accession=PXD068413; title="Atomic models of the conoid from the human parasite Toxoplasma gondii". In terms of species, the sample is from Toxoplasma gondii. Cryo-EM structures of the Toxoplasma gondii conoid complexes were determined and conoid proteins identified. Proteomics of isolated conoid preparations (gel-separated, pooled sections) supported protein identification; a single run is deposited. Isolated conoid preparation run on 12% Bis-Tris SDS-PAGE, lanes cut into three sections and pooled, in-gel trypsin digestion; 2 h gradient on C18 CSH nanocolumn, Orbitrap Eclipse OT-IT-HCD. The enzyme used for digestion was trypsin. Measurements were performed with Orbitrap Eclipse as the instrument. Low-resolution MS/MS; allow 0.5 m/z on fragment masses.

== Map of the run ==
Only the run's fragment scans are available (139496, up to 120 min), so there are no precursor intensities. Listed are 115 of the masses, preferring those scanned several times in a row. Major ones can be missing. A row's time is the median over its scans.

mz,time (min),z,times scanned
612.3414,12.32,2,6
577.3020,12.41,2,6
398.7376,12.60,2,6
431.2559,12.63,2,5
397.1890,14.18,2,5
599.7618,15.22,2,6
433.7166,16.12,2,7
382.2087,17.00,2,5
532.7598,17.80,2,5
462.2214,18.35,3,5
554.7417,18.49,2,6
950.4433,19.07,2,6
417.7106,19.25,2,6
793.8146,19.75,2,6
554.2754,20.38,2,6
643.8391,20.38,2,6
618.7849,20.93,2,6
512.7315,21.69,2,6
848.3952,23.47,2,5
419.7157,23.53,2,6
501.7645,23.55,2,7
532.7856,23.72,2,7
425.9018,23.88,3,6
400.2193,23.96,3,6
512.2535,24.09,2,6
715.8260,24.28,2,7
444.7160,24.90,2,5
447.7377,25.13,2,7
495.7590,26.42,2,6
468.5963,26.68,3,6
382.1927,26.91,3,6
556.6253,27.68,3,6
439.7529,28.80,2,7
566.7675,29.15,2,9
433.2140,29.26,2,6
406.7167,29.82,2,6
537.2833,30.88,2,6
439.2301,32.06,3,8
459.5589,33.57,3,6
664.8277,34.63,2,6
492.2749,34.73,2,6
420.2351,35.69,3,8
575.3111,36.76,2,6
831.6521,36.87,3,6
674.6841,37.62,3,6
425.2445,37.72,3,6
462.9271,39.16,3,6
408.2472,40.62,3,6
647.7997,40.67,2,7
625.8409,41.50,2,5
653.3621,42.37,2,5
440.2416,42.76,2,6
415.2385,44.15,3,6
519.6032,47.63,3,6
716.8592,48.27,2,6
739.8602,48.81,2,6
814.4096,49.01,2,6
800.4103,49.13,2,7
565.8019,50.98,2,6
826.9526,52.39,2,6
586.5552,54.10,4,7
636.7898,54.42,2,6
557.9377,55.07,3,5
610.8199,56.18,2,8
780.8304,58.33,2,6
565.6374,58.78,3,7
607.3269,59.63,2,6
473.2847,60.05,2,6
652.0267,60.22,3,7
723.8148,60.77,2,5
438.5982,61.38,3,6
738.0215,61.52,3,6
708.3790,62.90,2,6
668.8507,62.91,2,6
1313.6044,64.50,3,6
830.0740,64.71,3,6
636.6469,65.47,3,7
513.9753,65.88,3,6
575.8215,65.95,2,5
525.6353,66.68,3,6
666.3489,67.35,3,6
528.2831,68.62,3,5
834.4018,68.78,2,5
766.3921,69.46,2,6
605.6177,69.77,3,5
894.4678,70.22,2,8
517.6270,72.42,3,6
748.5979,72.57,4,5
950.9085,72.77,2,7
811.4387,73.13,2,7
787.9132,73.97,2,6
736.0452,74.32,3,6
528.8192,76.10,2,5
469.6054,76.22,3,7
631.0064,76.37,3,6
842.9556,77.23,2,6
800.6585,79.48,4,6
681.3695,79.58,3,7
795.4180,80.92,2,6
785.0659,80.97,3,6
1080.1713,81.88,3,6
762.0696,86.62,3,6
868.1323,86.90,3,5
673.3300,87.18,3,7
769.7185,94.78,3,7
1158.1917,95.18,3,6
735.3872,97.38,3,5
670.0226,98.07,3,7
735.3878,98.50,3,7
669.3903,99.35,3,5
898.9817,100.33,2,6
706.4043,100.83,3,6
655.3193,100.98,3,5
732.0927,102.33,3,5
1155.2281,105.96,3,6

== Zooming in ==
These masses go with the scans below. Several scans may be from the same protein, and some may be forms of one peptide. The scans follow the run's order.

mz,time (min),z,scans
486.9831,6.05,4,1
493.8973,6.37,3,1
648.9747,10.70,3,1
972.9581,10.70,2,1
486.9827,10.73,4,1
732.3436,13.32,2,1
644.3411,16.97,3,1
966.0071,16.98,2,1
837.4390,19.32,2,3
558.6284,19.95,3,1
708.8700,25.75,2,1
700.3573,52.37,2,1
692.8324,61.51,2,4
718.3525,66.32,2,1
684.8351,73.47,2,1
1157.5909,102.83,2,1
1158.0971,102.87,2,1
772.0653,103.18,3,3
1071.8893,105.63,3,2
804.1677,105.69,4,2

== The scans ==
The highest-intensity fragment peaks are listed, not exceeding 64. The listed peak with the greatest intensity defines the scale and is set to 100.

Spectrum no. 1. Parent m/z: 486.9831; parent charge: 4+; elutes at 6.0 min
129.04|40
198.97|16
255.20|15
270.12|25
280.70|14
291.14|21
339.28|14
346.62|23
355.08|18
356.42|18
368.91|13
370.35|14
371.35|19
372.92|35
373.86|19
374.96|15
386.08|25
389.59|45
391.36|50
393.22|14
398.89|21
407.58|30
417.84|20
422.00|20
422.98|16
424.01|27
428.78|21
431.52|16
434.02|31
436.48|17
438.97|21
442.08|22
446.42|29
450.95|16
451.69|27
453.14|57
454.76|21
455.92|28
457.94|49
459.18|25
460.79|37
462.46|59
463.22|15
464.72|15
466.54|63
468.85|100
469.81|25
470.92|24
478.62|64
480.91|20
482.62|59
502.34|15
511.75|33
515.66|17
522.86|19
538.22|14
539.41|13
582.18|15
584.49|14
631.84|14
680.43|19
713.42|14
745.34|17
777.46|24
Fragment matches: 391.36 -> y3; 538.22 -> y4; 680.43 -> y6; 777.46 -> y7; 389.59 -> y7++; 453.14 -> y8++; 466.54 -> b4; 398.89 -> b7++; 482.62 -> precursor-H2O++++
Sequence: EAHKQTTEDKPAAM(+15.99)ESR
Posterior probability: 0.98

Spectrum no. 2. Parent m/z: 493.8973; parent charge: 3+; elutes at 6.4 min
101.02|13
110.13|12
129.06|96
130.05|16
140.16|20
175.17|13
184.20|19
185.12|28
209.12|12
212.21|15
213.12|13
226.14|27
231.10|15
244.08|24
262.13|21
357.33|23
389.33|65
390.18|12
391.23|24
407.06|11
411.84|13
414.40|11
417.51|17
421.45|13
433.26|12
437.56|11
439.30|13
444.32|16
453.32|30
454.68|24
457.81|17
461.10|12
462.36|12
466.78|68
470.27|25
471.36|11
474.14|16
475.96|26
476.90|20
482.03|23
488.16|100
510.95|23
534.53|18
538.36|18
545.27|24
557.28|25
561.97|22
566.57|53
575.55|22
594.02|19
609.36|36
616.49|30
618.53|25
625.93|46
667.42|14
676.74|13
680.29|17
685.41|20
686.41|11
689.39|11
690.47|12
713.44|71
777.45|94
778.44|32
Relative to scan 1, this peptide measures about 465.23 Da lighter. The peaks in common include that scan's y3, y4, y6, y7, y7++ and y8++.
Fragment matches: 175.17 -> y1; 262.13 -> y2; 391.23 -> y3; 538.36 -> y4; 609.36 -> y5; 680.29 -> y6; 777.45 -> y7; 389.33 -> y7++; 453.32 -> y8++; 510.95 -> y9++; 625.93 -> y11++; 545.27 -> b10++; 212.21 -> b2-H2O; 557.28 -> b5-H2O; 488.16 -> precursor-H2O+++; 778.44 -> y7 isotope
Sequence: QTTEDKPAAM(+15.99)ESR
Posterior probability: 0.99

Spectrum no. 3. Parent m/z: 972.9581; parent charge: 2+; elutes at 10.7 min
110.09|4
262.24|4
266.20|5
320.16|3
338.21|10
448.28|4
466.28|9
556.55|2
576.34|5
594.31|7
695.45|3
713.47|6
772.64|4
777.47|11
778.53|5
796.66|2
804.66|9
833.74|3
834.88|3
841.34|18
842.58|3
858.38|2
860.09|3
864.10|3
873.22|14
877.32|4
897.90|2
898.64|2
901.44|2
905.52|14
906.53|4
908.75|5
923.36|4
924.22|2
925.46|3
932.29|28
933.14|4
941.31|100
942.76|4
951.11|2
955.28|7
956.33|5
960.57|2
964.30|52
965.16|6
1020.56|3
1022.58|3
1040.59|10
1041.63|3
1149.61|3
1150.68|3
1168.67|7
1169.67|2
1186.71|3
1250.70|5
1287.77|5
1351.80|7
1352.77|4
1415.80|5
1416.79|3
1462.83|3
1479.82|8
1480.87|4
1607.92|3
Fragment matches: 262.24 -> y2; 777.47 -> y7; 905.52 -> y8; 1020.56 -> y9; 1149.61 -> y10; 1250.70 -> y11; 1351.80 -> y12; 1479.82 -> y13; 1607.92 -> y14; 804.66 -> y14++; 873.22 -> y15++; 338.21 -> b3; 466.28 -> b4; 594.31 -> b5; 695.45 -> b6; 925.46 -> b8; 1040.59 -> b9; 1168.67 -> b10; 1462.83 -> y13-NH3; 320.16 -> b3-H2O; 448.28 -> b4-H2O; 576.34 -> b5-H2O; 1022.58 -> b9-H2O; 1150.68 -> b10-H2O; 964.30 -> precursor-H2O++; 110.09 -> Imm-H; 906.53 -> y8 isotope; 1041.63 -> b9 isotope; 1169.67 -> b10 isotope; 1352.77 -> y12 isotope; 1480.87 -> y13 isotope
Sequence: EAHKQTTEDKPAAM(+15.99)ESR
Posterior probability: 0.99

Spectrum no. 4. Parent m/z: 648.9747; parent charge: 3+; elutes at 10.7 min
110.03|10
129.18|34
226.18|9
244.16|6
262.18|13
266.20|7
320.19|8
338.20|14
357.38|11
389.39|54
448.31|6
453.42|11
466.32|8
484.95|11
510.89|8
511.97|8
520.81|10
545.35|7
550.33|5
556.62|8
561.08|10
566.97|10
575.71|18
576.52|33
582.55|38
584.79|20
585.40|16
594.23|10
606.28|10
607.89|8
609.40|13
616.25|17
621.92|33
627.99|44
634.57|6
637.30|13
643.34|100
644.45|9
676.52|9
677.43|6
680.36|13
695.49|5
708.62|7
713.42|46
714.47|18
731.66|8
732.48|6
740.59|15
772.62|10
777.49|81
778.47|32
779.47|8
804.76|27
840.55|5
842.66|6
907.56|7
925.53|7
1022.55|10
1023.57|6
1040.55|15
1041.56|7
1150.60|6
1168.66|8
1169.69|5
Same neutral mass as scan 3, in a different charge state and at about the same time. Shared peaks include that scan's b4, b5, b8, b9, b10, y2, y7 and y14++.
Fragment matches: 262.18 -> y2; 609.40 -> y5; 680.36 -> y6; 777.49 -> y7; 389.39 -> y7++; 453.42 -> y8++; 510.89 -> y9++; 676.52 -> y12++; 740.59 -> y13++; 804.76 -> y14++; 582.55 -> y15+++; 606.28 -> y16+++; 338.20 -> b3; 466.32 -> b4; 594.23 -> b5; 925.53 -> b8; 1040.55 -> b9; 520.81 -> b9++; 1168.66 -> b10; 584.79 -> b10++; 842.66 -> b15++; 244.16 -> y2-H2O; 320.19 -> b3-H2O; 448.31 -> b4-H2O; 907.56 -> b8-H2O; 1022.55 -> b9-H2O; 511.97 -> b9-H2O++; 1150.60 -> b10-H2O; 575.71 -> y10++ or b10-H2O++; 643.34 -> precursor-H2O+++; 110.03 -> Imm-H; 778.47 -> y7 isotope; 1023.57 -> b9-H2O isotope; 1041.56 -> b9 isotope; 1169.69 -> b10 isotope
Sequence: EAHKQTTEDKPAAM(+15.99)ESR
Posterior probability: 0.99

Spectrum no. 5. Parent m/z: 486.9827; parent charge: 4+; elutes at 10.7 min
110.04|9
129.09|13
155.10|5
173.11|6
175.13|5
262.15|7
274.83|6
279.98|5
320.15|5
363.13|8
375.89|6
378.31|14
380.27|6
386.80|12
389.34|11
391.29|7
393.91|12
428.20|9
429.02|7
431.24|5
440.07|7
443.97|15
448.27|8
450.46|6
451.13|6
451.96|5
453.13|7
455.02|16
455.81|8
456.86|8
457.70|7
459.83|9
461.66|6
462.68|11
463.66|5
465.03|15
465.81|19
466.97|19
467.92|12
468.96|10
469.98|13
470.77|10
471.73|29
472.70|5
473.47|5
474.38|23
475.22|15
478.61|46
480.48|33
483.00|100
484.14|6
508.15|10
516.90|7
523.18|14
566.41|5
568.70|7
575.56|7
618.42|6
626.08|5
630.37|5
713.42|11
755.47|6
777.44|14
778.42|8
The same neutral mass as scan 4, at another charge and at about the same time. The peaks in common include scan 4's y2, y7 and y7++.
Fragment matches: 175.13 -> y1; 262.15 -> y2; 391.29 -> y3; 777.44 -> y7; 389.34 -> y7++; 320.15 -> b3-H2O; 448.27 -> b4-H2O; 173.11 -> a2; 110.04 -> Imm-H
Sequence: EAHKQTTEDKPAAM(+15.99)ESR
Posterior probability: 0.99

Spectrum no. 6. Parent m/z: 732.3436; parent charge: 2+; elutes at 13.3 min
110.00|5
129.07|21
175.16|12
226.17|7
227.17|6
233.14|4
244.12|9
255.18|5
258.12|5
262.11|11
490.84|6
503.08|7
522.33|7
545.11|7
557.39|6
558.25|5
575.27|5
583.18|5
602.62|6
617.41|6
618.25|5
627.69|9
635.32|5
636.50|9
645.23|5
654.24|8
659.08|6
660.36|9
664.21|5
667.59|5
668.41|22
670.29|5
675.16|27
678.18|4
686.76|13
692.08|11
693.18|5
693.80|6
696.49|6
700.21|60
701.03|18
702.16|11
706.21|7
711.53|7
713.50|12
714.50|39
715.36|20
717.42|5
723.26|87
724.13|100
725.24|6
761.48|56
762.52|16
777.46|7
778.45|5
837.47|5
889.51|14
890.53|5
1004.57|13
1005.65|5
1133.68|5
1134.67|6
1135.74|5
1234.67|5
Against scan 2, this peptide measures about 16.00 Da lighter. Recurring here: scan 2's y1 and y2. Moved by the same mass: that scan's y4 to 522.33, y7 to 761.48.
Fragment matches: 175.16 -> y1; 262.11 -> y2; 522.33 -> y4; 761.48 -> y7; 889.51 -> y8; 1004.57 -> y9; 1133.68 -> y10; 1234.67 -> y11; 668.41 -> y12++; 244.12 -> y2-H2O; 557.39 -> b5-H2O; 636.50 -> b12-H2O++; 723.26 -> precursor-H2O++; 762.52 -> y7 isotope; 890.53 -> y8 isotope; 1005.65 -> y9 isotope
Sequence: QTTEDKPAAMESR
Posterior probability: 0.99

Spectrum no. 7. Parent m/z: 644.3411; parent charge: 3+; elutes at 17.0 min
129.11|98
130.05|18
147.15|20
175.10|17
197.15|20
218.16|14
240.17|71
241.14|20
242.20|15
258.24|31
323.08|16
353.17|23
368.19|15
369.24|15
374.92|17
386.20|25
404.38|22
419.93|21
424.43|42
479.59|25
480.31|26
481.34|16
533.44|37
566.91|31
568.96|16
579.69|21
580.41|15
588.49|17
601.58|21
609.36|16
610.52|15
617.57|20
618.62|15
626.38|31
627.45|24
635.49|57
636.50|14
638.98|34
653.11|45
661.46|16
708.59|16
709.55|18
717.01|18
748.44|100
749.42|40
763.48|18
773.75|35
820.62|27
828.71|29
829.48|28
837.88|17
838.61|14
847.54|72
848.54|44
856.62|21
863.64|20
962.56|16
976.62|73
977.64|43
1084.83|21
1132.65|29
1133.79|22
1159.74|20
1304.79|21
Fragment matches: 147.15 -> y1; 404.38 -> y3; 533.44 -> y4; 661.46 -> y5; 748.44 -> y6; 374.92 -> y6++; 847.54 -> y7; 424.43 -> y7++; 976.62 -> y8; 1132.65 -> y10; 566.91 -> y10++; 617.57 -> y11++; 1304.79 -> y12; 653.11 -> y12++; 717.01 -> y13++; 773.75 -> y14++; 837.88 -> y15++; 601.58 -> y16+++; 258.24 -> b2; 386.20 -> b3; 856.62 -> b8; 129.11 -> y1-H2O; 240.17 -> b2-H2O; 368.19 -> b3-H2O; 369.24 -> b3-NH3; 419.93 -> b8-H2O++; 828.71 -> b15++ or y15-H2O++; 749.42 -> y6 isotope; 848.54 -> y7 isotope; 977.64 -> y8 isotope; 1133.79 -> y10 isotope
Sequence: EKQLQATGVEVSQEKEK
Posterior probability: 0.99

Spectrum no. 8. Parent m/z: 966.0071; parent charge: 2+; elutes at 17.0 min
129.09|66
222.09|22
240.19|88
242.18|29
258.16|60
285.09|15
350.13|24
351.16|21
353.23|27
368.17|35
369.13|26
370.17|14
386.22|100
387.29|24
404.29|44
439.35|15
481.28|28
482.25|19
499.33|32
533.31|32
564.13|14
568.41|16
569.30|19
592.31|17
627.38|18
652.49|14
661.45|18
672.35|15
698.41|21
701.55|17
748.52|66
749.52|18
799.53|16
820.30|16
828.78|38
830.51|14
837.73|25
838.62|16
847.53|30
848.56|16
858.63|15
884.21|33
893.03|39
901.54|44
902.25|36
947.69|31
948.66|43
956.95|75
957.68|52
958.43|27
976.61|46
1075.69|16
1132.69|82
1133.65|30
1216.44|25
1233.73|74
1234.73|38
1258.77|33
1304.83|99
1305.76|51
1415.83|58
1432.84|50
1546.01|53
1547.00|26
The same neutral mass as scan 7, in a different charge state and at about the same time. The peaks in common include scan 7's y4, y5, y6, y7, y8, y10, y12 and y15++.
Fragment matches: 404.29 -> y3; 533.31 -> y4; 661.45 -> y5; 748.52 -> y6; 847.53 -> y7; 976.61 -> y8; 1075.69 -> y9; 1132.69 -> y10; 1233.73 -> y11; 1304.83 -> y12; 1432.84 -> y13; 1546.01 -> y14; 837.73 -> y15++; 901.54 -> y16++; 258.16 -> b2; 386.22 -> b3; 499.33 -> b4; 627.38 -> b5; 698.41 -> b6; 799.53 -> b7; 830.51 -> y7-NH3; 240.19 -> b2-H2O; 481.28 -> b4-H2O; 828.78 -> b15++ or y15-H2O++; 956.95 -> precursor-H2O++; 749.52 -> y6 isotope; 848.56 -> y7 isotope; 1133.65 -> y10 isotope; 1234.73 -> y11 isotope; 1305.76 -> y12 isotope; 1547.00 -> y14 isotope
Sequence: EKQLQATGVEVSQEKEK
Posterior probability: 0.99

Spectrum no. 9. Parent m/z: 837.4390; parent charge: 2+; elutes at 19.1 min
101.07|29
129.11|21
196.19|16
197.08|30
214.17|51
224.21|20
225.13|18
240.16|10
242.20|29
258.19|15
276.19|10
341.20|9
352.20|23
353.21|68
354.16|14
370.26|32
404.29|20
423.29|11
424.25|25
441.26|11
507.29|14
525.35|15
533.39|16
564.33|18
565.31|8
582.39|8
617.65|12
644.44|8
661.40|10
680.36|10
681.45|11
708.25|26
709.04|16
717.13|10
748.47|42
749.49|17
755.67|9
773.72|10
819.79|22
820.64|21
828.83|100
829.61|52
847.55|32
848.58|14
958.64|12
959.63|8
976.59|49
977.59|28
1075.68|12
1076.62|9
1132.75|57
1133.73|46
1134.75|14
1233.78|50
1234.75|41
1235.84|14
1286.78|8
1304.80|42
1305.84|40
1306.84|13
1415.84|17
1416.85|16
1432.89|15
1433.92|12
Against scan 8, the neutral mass is about 257.14 Da lighter. The peaks in common include scan 8's y6, y7, y8, y9, y10, y11, y12 and y13. Shifted by that mass: that scan's b4 to 242.20 (b2 here), b5 to 370.26 (b3 here), b6 to 441.26 (b4 here).
Fragment matches: 276.19 -> y2; 404.29 -> y3; 533.39 -> y4; 661.40 -> y5; 748.47 -> y6; 847.55 -> y7; 976.59 -> y8; 1075.68 -> y9; 1132.75 -> y10; 1233.78 -> y11; 617.65 -> y11++; 1304.80 -> y12; 1432.89 -> y13; 717.13 -> y13++; 773.72 -> y14++; 242.20 -> b2; 370.26 -> b3; 441.26 -> b4; 129.11 -> y1-H2O; 258.19 -> y2-H2O; 644.44 -> y5-NH3; 1286.78 -> y12-H2O; 224.21 -> b2-H2O; 352.20 -> b3-H2O; 353.21 -> b3-NH3; 423.29 -> b4-H2O; 525.35 -> b5-NH3; 582.39 -> b6-NH3; 680.36 -> b7-H2O; 681.45 -> b7-NH3; 101.07 -> a1; 214.17 -> a2; 424.25 -> b4-NH3 or y7++; 828.83 -> precursor-H2O++; 354.16 -> b3-NH3 isotope; 749.49 -> y6 isotope; 848.58 -> y7 isotope; 977.59 -> y8 isotope; 1076.62 -> y9 isotope; 1133.73 -> y10 isotope; 1234.75 -> y11 isotope; 1305.84 -> y12 isotope; 1433.92 -> y13 isotope
Sequence: QLQATGVEVSQEKEK
Posterior probability: 0.99

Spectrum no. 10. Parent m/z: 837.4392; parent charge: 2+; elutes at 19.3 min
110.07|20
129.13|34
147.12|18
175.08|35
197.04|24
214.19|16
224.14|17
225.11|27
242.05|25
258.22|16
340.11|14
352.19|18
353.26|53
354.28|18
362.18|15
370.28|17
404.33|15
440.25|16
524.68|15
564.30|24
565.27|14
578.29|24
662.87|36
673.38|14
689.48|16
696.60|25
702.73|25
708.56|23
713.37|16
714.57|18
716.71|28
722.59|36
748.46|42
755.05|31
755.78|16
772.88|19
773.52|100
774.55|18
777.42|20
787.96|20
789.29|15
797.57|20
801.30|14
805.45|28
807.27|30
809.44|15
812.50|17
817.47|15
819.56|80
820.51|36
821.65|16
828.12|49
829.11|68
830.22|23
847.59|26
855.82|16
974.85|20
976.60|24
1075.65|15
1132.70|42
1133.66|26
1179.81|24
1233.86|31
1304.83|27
The same precursor as scan 9 and at about the same time. Recurring here: scan 9's y6, y7, y8, y9, y10, y11, y12 and y14++.
Fragment matches: 147.12 -> y1; 404.33 -> y3; 748.46 -> y6; 847.59 -> y7; 976.60 -> y8; 1075.65 -> y9; 1132.70 -> y10; 1233.86 -> y11; 1304.83 -> y12; 773.52 -> y14++; 370.28 -> b3; 129.13 -> y1-H2O; 258.22 -> y2-H2O; 353.26 -> b3-NH3; 809.44 -> b8-H2O; 214.19 -> a2; 828.12 -> precursor-H2O++; 354.28 -> b3-NH3 isotope; 1133.66 -> y10 isotope
Sequence: QLQATGVEVSQEKEK
Posterior probability: 0.99

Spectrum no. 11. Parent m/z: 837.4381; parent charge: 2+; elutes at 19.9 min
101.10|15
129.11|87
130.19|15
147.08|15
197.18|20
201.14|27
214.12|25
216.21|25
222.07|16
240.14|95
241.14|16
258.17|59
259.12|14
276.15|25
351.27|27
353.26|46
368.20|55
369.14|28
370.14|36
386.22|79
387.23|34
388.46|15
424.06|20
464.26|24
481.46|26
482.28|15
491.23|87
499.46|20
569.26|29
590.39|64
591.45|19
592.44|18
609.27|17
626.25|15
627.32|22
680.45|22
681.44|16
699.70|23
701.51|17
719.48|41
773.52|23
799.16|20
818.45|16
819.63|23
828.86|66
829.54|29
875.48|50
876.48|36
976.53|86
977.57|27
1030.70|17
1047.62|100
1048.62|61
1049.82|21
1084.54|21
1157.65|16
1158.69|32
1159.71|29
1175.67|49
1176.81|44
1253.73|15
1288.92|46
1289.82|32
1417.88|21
Relative to scan 8, the neutral mass is about 257.14 Da lighter. Recurring here: that scan's b2, b3, b4 and b5. Moved by the same mass: scan 8's y3 to 147.08 (y1 here), y4 to 276.15 (y2 here), y6 to 491.23 (y4 here), y7 to 590.39 (y5 here), y8 to 719.48 (y6 here).
Fragment matches: 147.08 -> y1; 276.15 -> y2; 491.23 -> y4; 590.39 -> y5; 719.48 -> y6; 818.45 -> y7; 875.48 -> y8; 976.53 -> y9; 1047.62 -> y10; 1175.67 -> y11; 1288.92 -> y12; 258.17 -> b2; 386.22 -> b3; 499.46 -> b4; 627.32 -> b5; 1084.54 -> b10; 129.11 -> y1-H2O; 1157.65 -> y11-H2O; 240.14 -> b2-H2O; 368.20 -> b3-H2O; 481.46 -> b4-H2O; 680.45 -> b6-H2O; 1253.73 -> b12-NH3; 828.86 -> precursor-H2O++; 591.45 -> y5 isotope; 876.48 -> y8 isotope; 977.57 -> y9 isotope; 1048.62 -> y10 isotope; 1176.81 -> y11 isotope; 1289.82 -> y12 isotope
Sequence: EKQLQATGVEVSQEK
Posterior probability: 0.99

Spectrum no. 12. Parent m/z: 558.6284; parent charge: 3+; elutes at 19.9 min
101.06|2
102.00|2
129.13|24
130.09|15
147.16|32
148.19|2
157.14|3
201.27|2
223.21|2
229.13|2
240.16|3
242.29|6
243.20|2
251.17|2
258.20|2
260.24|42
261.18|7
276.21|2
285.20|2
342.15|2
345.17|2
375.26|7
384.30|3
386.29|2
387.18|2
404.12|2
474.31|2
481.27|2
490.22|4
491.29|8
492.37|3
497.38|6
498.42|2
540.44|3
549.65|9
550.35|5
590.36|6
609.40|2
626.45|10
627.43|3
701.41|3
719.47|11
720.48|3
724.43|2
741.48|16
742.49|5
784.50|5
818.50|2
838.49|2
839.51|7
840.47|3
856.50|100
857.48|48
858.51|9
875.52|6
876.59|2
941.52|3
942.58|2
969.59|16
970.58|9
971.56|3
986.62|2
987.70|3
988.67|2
Same neutral mass as scan 11, in a different charge state and at about the same time. The peaks in common include scan 11's y1, y2, y4, y5, y6, y7 and y8.
Fragment matches: 147.16 -> y1; 276.21 -> y2; 491.29 -> y4; 590.36 -> y5; 719.47 -> y6; 818.50 -> y7; 875.52 -> y8; 856.50 -> b8; 129.13 -> y1-H2O; 701.41 -> y6-H2O; 240.16 -> b2-H2O; 838.49 -> b8-H2O; 839.51 -> b8-NH3; 492.37 -> y4 isotope; 720.48 -> y6 isotope; 840.47 -> b8-NH3 isotope; 857.48 -> b8 isotope; 876.59 -> y8 isotope
Sequence: EKQLQATGVEVSQEK
Posterior probability: 0.99

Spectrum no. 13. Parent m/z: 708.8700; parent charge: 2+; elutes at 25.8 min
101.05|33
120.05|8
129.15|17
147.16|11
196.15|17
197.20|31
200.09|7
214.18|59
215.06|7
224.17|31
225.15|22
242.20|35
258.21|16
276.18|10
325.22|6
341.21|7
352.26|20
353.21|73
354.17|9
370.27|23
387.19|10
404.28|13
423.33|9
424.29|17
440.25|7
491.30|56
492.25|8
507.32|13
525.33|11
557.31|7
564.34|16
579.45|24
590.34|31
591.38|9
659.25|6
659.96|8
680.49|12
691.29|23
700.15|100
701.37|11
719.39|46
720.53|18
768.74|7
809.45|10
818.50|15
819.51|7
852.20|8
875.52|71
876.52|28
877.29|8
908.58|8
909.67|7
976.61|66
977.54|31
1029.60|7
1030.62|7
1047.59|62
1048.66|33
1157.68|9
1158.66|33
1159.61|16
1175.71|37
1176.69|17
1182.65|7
Against scan 11, this peptide measures about 257.14 Da lighter. Recurring here: scan 11's y4, y5, y6, y7, y8, y9, y10 and y11. Shifted by that mass: that scan's b4 to 242.20 (b2 here), b5 to 370.27 (b3 here).
Fragment matches: 147.16 -> y1; 276.18 -> y2; 404.28 -> y3; 491.30 -> y4; 590.34 -> y5; 719.39 -> y6; 818.50 -> y7; 875.52 -> y8; 976.61 -> y9; 1047.59 -> y10; 1175.71 -> y11; 242.20 -> b2; 370.27 -> b3; 129.15 -> y1-H2O; 258.21 -> y2-H2O; 387.19 -> y3-NH3; 1029.60 -> y10-H2O; 1157.68 -> y11-H2O; 1158.66 -> y11-NH3; 579.45 -> y11-H2O++; 224.17 -> b2-H2O; 352.26 -> b3-H2O; 353.21 -> b3-NH3; 423.33 -> b4-H2O; 424.29 -> b4-NH3; 525.33 -> b5-NH3; 680.49 -> b7-H2O; 809.45 -> b8-H2O; 908.58 -> b9-H2O; 101.05 -> a1; 214.18 -> a2; 700.15 -> precursor-H2O++; 354.17 -> b3-NH3 isotope; 492.25 -> y4 isotope; 591.38 -> y5 isotope; 720.53 -> y6 isotope; 819.51 -> y7 isotope; 876.52 -> y8 isotope; 977.54 -> y9 isotope; 1048.66 -> y10 isotope; 1159.61 -> y11-NH3 isotope; 1176.69 -> y11 isotope
Sequence: QLQATGVEVSQEK
Posterior probability: 0.99

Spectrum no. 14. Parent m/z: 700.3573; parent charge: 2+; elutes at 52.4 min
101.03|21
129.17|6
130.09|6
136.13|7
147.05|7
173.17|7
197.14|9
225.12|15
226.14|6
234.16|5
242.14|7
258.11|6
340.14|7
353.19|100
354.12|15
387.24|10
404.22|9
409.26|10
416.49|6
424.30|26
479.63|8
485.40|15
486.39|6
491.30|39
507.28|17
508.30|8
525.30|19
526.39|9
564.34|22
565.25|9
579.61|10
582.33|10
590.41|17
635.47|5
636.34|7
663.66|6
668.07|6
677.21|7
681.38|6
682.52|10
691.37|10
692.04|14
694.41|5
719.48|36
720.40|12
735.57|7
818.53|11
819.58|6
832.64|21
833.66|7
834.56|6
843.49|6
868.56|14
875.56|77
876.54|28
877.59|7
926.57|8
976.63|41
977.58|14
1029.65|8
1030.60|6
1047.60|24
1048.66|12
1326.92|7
Relative to scan 13, this peptide measures about 17.03 Da lighter. Recurring here: scan 13's y3, y4, y5, y6, y7, y8, y9 and y10. Moved by the same mass: that scan's b2 to 225.12, b3 to 353.19.
Fragment matches: 147.05 -> y1; 404.22 -> y3; 491.30 -> y4; 590.41 -> y5; 719.48 -> y6; 818.53 -> y7; 875.56 -> y8; 976.63 -> y9; 1047.60 -> y10; 225.12 -> b2; 353.19 -> b3; 424.30 -> b4; 525.30 -> b5; 582.33 -> b6; 681.38 -> b7; 129.17 -> y1-H2O; 387.24 -> y3-NH3; 1029.65 -> y10-H2O; 579.61 -> y11-H2O++; 507.28 -> b5-H2O; 564.34 -> b6-H2O; 197.14 -> a2; 691.37 -> precursor-H2O++; 354.12 -> b3 isotope; 526.39 -> b5 isotope; 565.25 -> b6-H2O isotope; 720.40 -> y6 isotope; 819.58 -> y7 isotope; 876.54 -> y8 isotope; 977.58 -> y9 isotope; 1048.66 -> y10 isotope
Sequence: (-17.03)-QLQATGVEVSQEK
Posterior probability: 0.99

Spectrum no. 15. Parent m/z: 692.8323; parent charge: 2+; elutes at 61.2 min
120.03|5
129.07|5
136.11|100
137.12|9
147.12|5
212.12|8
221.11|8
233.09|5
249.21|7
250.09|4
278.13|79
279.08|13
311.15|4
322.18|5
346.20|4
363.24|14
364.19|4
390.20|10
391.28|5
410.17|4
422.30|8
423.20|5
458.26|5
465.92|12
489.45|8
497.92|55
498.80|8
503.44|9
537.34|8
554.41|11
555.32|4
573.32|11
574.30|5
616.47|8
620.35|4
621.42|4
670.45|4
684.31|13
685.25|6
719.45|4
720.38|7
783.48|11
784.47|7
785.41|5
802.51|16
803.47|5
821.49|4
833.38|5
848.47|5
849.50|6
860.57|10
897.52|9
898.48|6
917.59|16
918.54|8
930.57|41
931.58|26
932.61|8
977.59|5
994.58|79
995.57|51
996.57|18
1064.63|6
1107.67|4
Fragment matches: 147.12 -> y1; 422.30 -> y3; 537.34 -> y4; 783.48 -> y6; 897.52 -> y7; 994.58 -> y8; 497.92 -> y8++; 1107.67 -> y9; 554.41 -> y9++; 278.13 -> b3; 391.28 -> b4; 848.47 -> b8; 977.59 -> y8-NH3; 363.24 -> a4; 120.03 -> Imm-F; 136.11 -> Imm-Y; 784.47 -> y6 isotope; 898.48 -> y7 isotope; 995.57 -> y8 isotope
Sequence: GGYLPNVM(+15.99)DFQK
Posterior probability: 0.99

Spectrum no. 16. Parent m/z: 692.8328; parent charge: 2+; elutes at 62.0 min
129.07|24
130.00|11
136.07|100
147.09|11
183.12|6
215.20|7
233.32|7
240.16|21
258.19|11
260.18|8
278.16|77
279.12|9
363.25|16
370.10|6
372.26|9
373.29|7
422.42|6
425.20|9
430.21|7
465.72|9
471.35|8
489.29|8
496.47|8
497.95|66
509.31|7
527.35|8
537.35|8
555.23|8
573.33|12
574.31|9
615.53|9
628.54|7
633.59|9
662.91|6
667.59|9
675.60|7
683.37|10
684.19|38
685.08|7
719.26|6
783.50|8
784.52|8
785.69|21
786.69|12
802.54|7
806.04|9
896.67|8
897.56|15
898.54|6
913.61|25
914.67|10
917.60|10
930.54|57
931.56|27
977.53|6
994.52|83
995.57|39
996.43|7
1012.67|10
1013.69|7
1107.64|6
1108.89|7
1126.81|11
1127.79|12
The same precursor as scan 15. Shared peaks include scan 15's y1, y3, y4, y6, y7, y8, y8++ and y9.
Fragment matches: 147.09 -> y1; 422.42 -> y3; 537.35 -> y4; 783.50 -> y6; 897.56 -> y7; 994.52 -> y8; 497.95 -> y8++; 1107.64 -> y9; 278.16 -> b3; 129.07 -> y1-H2O; 258.19 -> y2-NH3; 977.53 -> y8-NH3; 260.18 -> b3-H2O; 683.37 -> b7-H2O; 363.25 -> a4; 136.07 -> Imm-Y; 898.54 -> y7 isotope; 995.57 -> y8 isotope
Sequence: GGYLPNVM(+15.99)DFQK
Posterior probability: 0.99

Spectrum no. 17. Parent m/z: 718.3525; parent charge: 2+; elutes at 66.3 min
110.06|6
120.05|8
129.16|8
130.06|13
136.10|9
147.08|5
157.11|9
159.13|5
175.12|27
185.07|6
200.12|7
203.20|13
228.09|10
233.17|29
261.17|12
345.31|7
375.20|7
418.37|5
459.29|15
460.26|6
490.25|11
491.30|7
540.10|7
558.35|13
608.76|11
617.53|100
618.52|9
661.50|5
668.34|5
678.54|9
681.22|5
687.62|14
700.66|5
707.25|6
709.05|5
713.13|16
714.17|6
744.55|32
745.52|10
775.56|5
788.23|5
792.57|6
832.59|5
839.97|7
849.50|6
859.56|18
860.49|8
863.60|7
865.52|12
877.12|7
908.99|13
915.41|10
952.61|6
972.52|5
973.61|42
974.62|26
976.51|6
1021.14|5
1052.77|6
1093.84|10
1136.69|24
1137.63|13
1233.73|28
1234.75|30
Fragment matches: 345.31 -> y3; 459.29 -> y4; 558.35 -> y5; 744.55 -> y6; 859.56 -> y7; 973.61 -> y8; 1136.69 -> y9; 1233.73 -> y10; 617.53 -> y10++; 203.20 -> b2; 157.11 -> y1-H2O; 185.07 -> b2-H2O; 175.12 -> a2 or y1; 136.10 -> Imm-Y; 159.13 -> Imm-W; 460.26 -> y4 isotope; 745.52 -> y6 isotope; 974.62 -> y8 isotope; 1137.63 -> y9 isotope
Sequence: TTPYNDWVNGLR
Posterior probability: 0.99

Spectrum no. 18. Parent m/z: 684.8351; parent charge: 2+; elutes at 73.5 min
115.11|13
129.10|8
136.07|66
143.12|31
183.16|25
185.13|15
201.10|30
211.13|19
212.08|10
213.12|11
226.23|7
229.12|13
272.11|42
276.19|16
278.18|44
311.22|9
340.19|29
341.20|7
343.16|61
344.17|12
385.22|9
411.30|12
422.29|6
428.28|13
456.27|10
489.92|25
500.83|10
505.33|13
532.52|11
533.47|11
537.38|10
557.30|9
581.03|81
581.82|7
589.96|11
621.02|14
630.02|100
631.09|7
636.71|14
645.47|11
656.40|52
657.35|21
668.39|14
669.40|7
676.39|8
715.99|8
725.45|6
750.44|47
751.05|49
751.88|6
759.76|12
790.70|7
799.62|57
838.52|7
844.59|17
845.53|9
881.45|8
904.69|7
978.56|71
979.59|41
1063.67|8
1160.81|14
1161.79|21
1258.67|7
Compared with scan 15, this peptide measures about 15.99 Da lighter. Recurring here: that scan's b3, y3 and y4. Shifted by that mass, divided by the ion's charge: that scan's y7 to 881.45, y8 to 978.56, y8++ to 489.92.
Fragment matches: 422.29 -> y3; 537.38 -> y4; 668.39 -> y5; 881.45 -> y7; 978.56 -> y8; 489.92 -> y8++; 656.40 -> y11++; 115.11 -> b2; 278.18 -> b3; 129.10 -> y1-H2O; 136.07 -> Imm-Y; 669.40 -> y5 isotope; 979.59 -> y8 isotope
Sequence: GGYLPNVMDFQK
Posterior probability: 0.99

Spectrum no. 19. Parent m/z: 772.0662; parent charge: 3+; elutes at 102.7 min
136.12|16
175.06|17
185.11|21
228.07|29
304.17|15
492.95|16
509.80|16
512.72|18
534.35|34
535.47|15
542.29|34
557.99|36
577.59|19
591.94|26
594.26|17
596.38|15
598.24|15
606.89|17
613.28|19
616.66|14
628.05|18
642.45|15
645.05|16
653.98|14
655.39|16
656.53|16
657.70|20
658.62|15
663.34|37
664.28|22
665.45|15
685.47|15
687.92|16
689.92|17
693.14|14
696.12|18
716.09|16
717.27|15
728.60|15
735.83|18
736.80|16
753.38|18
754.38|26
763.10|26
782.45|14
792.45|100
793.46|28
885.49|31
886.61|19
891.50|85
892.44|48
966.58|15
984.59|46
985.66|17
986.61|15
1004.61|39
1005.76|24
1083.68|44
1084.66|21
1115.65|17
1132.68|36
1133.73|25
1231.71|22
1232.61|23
Fragment matches: 175.06 -> y1; 304.17 -> y2; 534.35 -> y4; 663.34 -> y5; 792.45 -> y6; 891.50 -> y7; 1004.61 -> y8; 1132.68 -> y9; 1231.71 -> y10; 616.66 -> y10++; 185.11 -> b2; 642.45 -> b6; 885.49 -> b9; 984.59 -> b10; 492.95 -> b10++; 1083.68 -> b11; 542.29 -> b11++; 591.94 -> b12++; 1115.65 -> y9-NH3; 966.58 -> b10-H2O; 535.47 -> y4 isotope; 793.46 -> y6 isotope; 886.61 -> b9 isotope; 892.44 -> y7 isotope; 985.66 -> b10 isotope; 1005.76 -> y8 isotope; 1084.66 -> b11 isotope; 1133.73 -> y9 isotope
Sequence: ALLTQDGGEVVVQLVEETEER
Posterior probability: 0.99

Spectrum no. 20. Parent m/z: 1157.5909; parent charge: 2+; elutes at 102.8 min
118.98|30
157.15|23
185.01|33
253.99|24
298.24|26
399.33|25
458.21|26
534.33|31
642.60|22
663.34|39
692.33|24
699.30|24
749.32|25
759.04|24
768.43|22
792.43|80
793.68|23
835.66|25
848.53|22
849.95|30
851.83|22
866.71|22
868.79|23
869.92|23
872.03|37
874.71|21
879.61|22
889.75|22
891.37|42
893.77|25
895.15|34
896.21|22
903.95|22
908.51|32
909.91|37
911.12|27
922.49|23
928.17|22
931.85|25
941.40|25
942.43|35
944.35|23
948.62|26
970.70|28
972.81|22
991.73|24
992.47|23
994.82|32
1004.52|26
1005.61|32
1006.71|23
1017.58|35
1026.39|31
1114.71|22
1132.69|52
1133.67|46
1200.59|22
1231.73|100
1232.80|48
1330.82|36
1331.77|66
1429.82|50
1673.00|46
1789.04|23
The same neutral mass as scan 19, in a different charge state and at about the same time. Recurring here: scan 19's b6, y4, y5, y6, y7, y8, y9 and y10.
Fragment matches: 534.33 -> y4; 663.34 -> y5; 792.43 -> y6; 891.37 -> y7; 1004.52 -> y8; 1132.69 -> y9; 1231.73 -> y10; 1330.82 -> y11; 1429.82 -> y12; 1673.00 -> y15; 185.01 -> b2; 298.24 -> b3; 399.33 -> b4; 642.60 -> b6; 699.30 -> b7; 1114.71 -> y9-H2O; 157.15 -> y1-H2O or a2; 1133.67 -> y9 isotope; 1232.80 -> y10 isotope
Sequence: ALLTQDGGEVVVQLVEETEER
Posterior probability: 0.99

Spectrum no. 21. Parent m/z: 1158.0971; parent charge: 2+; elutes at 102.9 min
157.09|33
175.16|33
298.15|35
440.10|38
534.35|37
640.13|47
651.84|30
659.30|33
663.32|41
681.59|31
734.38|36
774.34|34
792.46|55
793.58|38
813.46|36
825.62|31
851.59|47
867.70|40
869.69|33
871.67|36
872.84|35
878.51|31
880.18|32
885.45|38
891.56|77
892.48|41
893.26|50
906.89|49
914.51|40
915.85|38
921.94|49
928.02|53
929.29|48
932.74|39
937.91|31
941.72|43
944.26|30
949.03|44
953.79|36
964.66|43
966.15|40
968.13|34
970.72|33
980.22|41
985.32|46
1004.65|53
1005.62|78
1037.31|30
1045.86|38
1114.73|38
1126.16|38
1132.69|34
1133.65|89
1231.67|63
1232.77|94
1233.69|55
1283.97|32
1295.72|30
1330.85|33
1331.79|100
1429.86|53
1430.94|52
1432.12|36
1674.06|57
Fragment matches: 175.16 -> y1; 534.35 -> y4; 663.32 -> y5; 792.46 -> y6; 891.56 -> y7; 1004.65 -> y8; 1132.69 -> y9; 1231.67 -> y10; 1330.85 -> y11; 1429.86 -> y12; 298.15 -> b3; 885.45 -> b9; 157.09 -> a2 or y1-H2O; 892.48 -> y7 isotope; 1430.94 -> y12 isotope
Sequence: ALLTQDGGEVVVQLVEETEER picked at isotope +1
Posterior probability: 0.99

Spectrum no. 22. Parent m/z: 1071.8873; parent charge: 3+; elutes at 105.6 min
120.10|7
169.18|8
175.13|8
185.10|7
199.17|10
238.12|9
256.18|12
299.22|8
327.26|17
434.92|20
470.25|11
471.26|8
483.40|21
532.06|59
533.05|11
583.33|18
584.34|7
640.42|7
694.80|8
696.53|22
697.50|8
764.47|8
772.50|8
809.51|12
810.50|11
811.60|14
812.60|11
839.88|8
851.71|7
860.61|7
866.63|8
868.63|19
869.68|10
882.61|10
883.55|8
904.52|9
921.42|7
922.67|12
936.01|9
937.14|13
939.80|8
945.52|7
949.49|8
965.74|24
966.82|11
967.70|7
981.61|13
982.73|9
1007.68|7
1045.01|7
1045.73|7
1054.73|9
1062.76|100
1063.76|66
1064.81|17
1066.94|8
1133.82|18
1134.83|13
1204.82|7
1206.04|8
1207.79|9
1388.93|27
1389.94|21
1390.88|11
Fragment matches: 175.13 -> y1; 868.63 -> y7; 434.92 -> y7++; 965.74 -> y8; 483.40 -> y8++; 1062.76 -> y9; 532.06 -> y9++; 1133.82 -> y10; 1204.82 -> y11; 1388.93 -> y13; 696.53 -> b6; 809.51 -> b7; 922.67 -> b8; 1207.79 -> b11; 851.71 -> y7-NH3; 1045.73 -> y9-NH3; 904.52 -> b16-H2O++ or b8-H2O; 697.50 -> b6 isotope; 869.68 -> y7 isotope; 966.82 -> y8 isotope; 1063.76 -> y9 isotope; 1134.83 -> y10 isotope; 1389.94 -> y13 isotope
Sequence: IIPNEEIIDAVC(+57.02)ESELPSAAPPPPTIWVR
Posterior probability: 0.90

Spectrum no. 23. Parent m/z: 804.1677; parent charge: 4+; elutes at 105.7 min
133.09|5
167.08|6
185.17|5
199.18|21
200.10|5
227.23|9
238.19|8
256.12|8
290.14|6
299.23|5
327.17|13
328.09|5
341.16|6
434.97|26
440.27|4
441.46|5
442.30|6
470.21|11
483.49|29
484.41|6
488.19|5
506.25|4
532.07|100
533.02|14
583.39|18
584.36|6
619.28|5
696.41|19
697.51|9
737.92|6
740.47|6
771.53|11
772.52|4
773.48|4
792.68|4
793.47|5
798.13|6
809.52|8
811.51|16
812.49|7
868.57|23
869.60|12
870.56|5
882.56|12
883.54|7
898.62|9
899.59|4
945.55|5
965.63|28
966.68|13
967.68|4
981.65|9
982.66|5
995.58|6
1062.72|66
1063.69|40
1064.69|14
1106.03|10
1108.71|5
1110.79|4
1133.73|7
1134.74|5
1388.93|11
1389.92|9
Same neutral mass as scan 22, at another charge and at about the same time. Shared peaks include that scan's b7, y7, y7++, y8, y8++, y9, y9++ and y10.
Fragment matches: 771.53 -> y6; 868.57 -> y7; 434.97 -> y7++; 965.63 -> y8; 483.49 -> y8++; 1062.72 -> y9; 532.07 -> y9++; 1133.73 -> y10; 227.23 -> b2; 696.41 -> b6; 809.52 -> b7; 1108.71 -> b10; 442.30 -> y3-H2O; 199.18 -> a2; 1388.93 -> y13 or y25++; 697.51 -> b6 isotope; 772.52 -> y6 isotope; 869.60 -> y7 isotope; 966.68 -> y8 isotope; 1063.69 -> y9 isotope; 1134.74 -> y10 isotope
Sequence: IIPNEEIIDAVC(+57.02)ESELPSAAPPPPTIWVR
Posterior probability: 0.90

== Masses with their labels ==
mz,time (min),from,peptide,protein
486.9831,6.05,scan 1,EAHKQTTEDKPAAM(+15.99)ESR,Uncharacterized protein (A0A7J6JZC8)
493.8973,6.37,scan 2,QTTEDKPAAM(+15.99)ESR,Uncharacterized protein (A0A7J6JZC8)
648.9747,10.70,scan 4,EAHKQTTEDKPAAM(+15.99)ESR,Uncharacterized protein (A0A7J6JZC8)
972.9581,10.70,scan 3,EAHKQTTEDKPAAM(+15.99)ESR,Uncharacterized protein (A0A7J6JZC8)
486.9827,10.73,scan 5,EAHKQTTEDKPAAM(+15.99)ESR,Uncharacterized protein (A0A7J6JZC8)
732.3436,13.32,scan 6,QTTEDKPAAMESR,Uncharacterized protein (A0A7J6JZC8)
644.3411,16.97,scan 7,EKQLQATGVEVSQEKEK,Uncharacterized protein (A0A7J6JZC8)
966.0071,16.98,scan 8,EKQLQATGVEVSQEKEK,Uncharacterized protein (A0A7J6JZC8)
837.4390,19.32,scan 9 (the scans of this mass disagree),QLQATGVEVSQEKEK,Uncharacterized protein (A0A7J6JZC8)
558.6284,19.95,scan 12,EKQLQATGVEVSQEK,Uncharacterized protein (A0A7J6JZC8)
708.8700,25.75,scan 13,QLQATGVEVSQEK,Uncharacterized protein (A0A7J6JZC8)
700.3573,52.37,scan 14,(-17.03)-QLQATGVEVSQEK,Uncharacterized protein (A0A7J6JZC8)
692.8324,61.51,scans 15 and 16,GGYLPNVM(+15.99)DFQK,Uncharacterized protein (A0A7J6JZC8)
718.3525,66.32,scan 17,TTPYNDWVNGLR,Uncharacterized protein (A0A7J6JZC8)
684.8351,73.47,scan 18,GGYLPNVMDFQK,Uncharacterized protein (A0A7J6JZC8)
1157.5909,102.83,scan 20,ALLTQDGGEVVVQLVEETEER,Uncharacterized protein (A0A7J6JZC8)
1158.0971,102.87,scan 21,ALLTQDGGEVVVQLVEETEER picked at isotope +1,Uncharacterized protein (A0A7J6JZC8)
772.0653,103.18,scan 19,ALLTQDGGEVVVQLVEETEER,Uncharacterized protein (A0A7J6JZC8)
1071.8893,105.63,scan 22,IIPNEEIIDAVC(+57.02)ESELPSAAPPPPTIWVR,Uncharacterized protein (A0A7J6JZC8)
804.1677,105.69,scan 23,IIPNEEIIDAVC(+57.02)ESELPSAAPPPPTIWVR,Uncharacterized protein (A0A7J6JZC8)

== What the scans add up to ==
- Scans 1, 2, 3, 4, 5, 6, 7, 8, 9, 10, 11, 12, 13, 14, 15, 16, 17, 18, 19, 20, 21, 22 and 23: 10 peptides of Uncharacterized protein (TGRH88_044710, A0A7J6JZC8). These scans cover residues 636-652, 663-679, 748-768, 778-801 and 835-863 of its 1010 residues.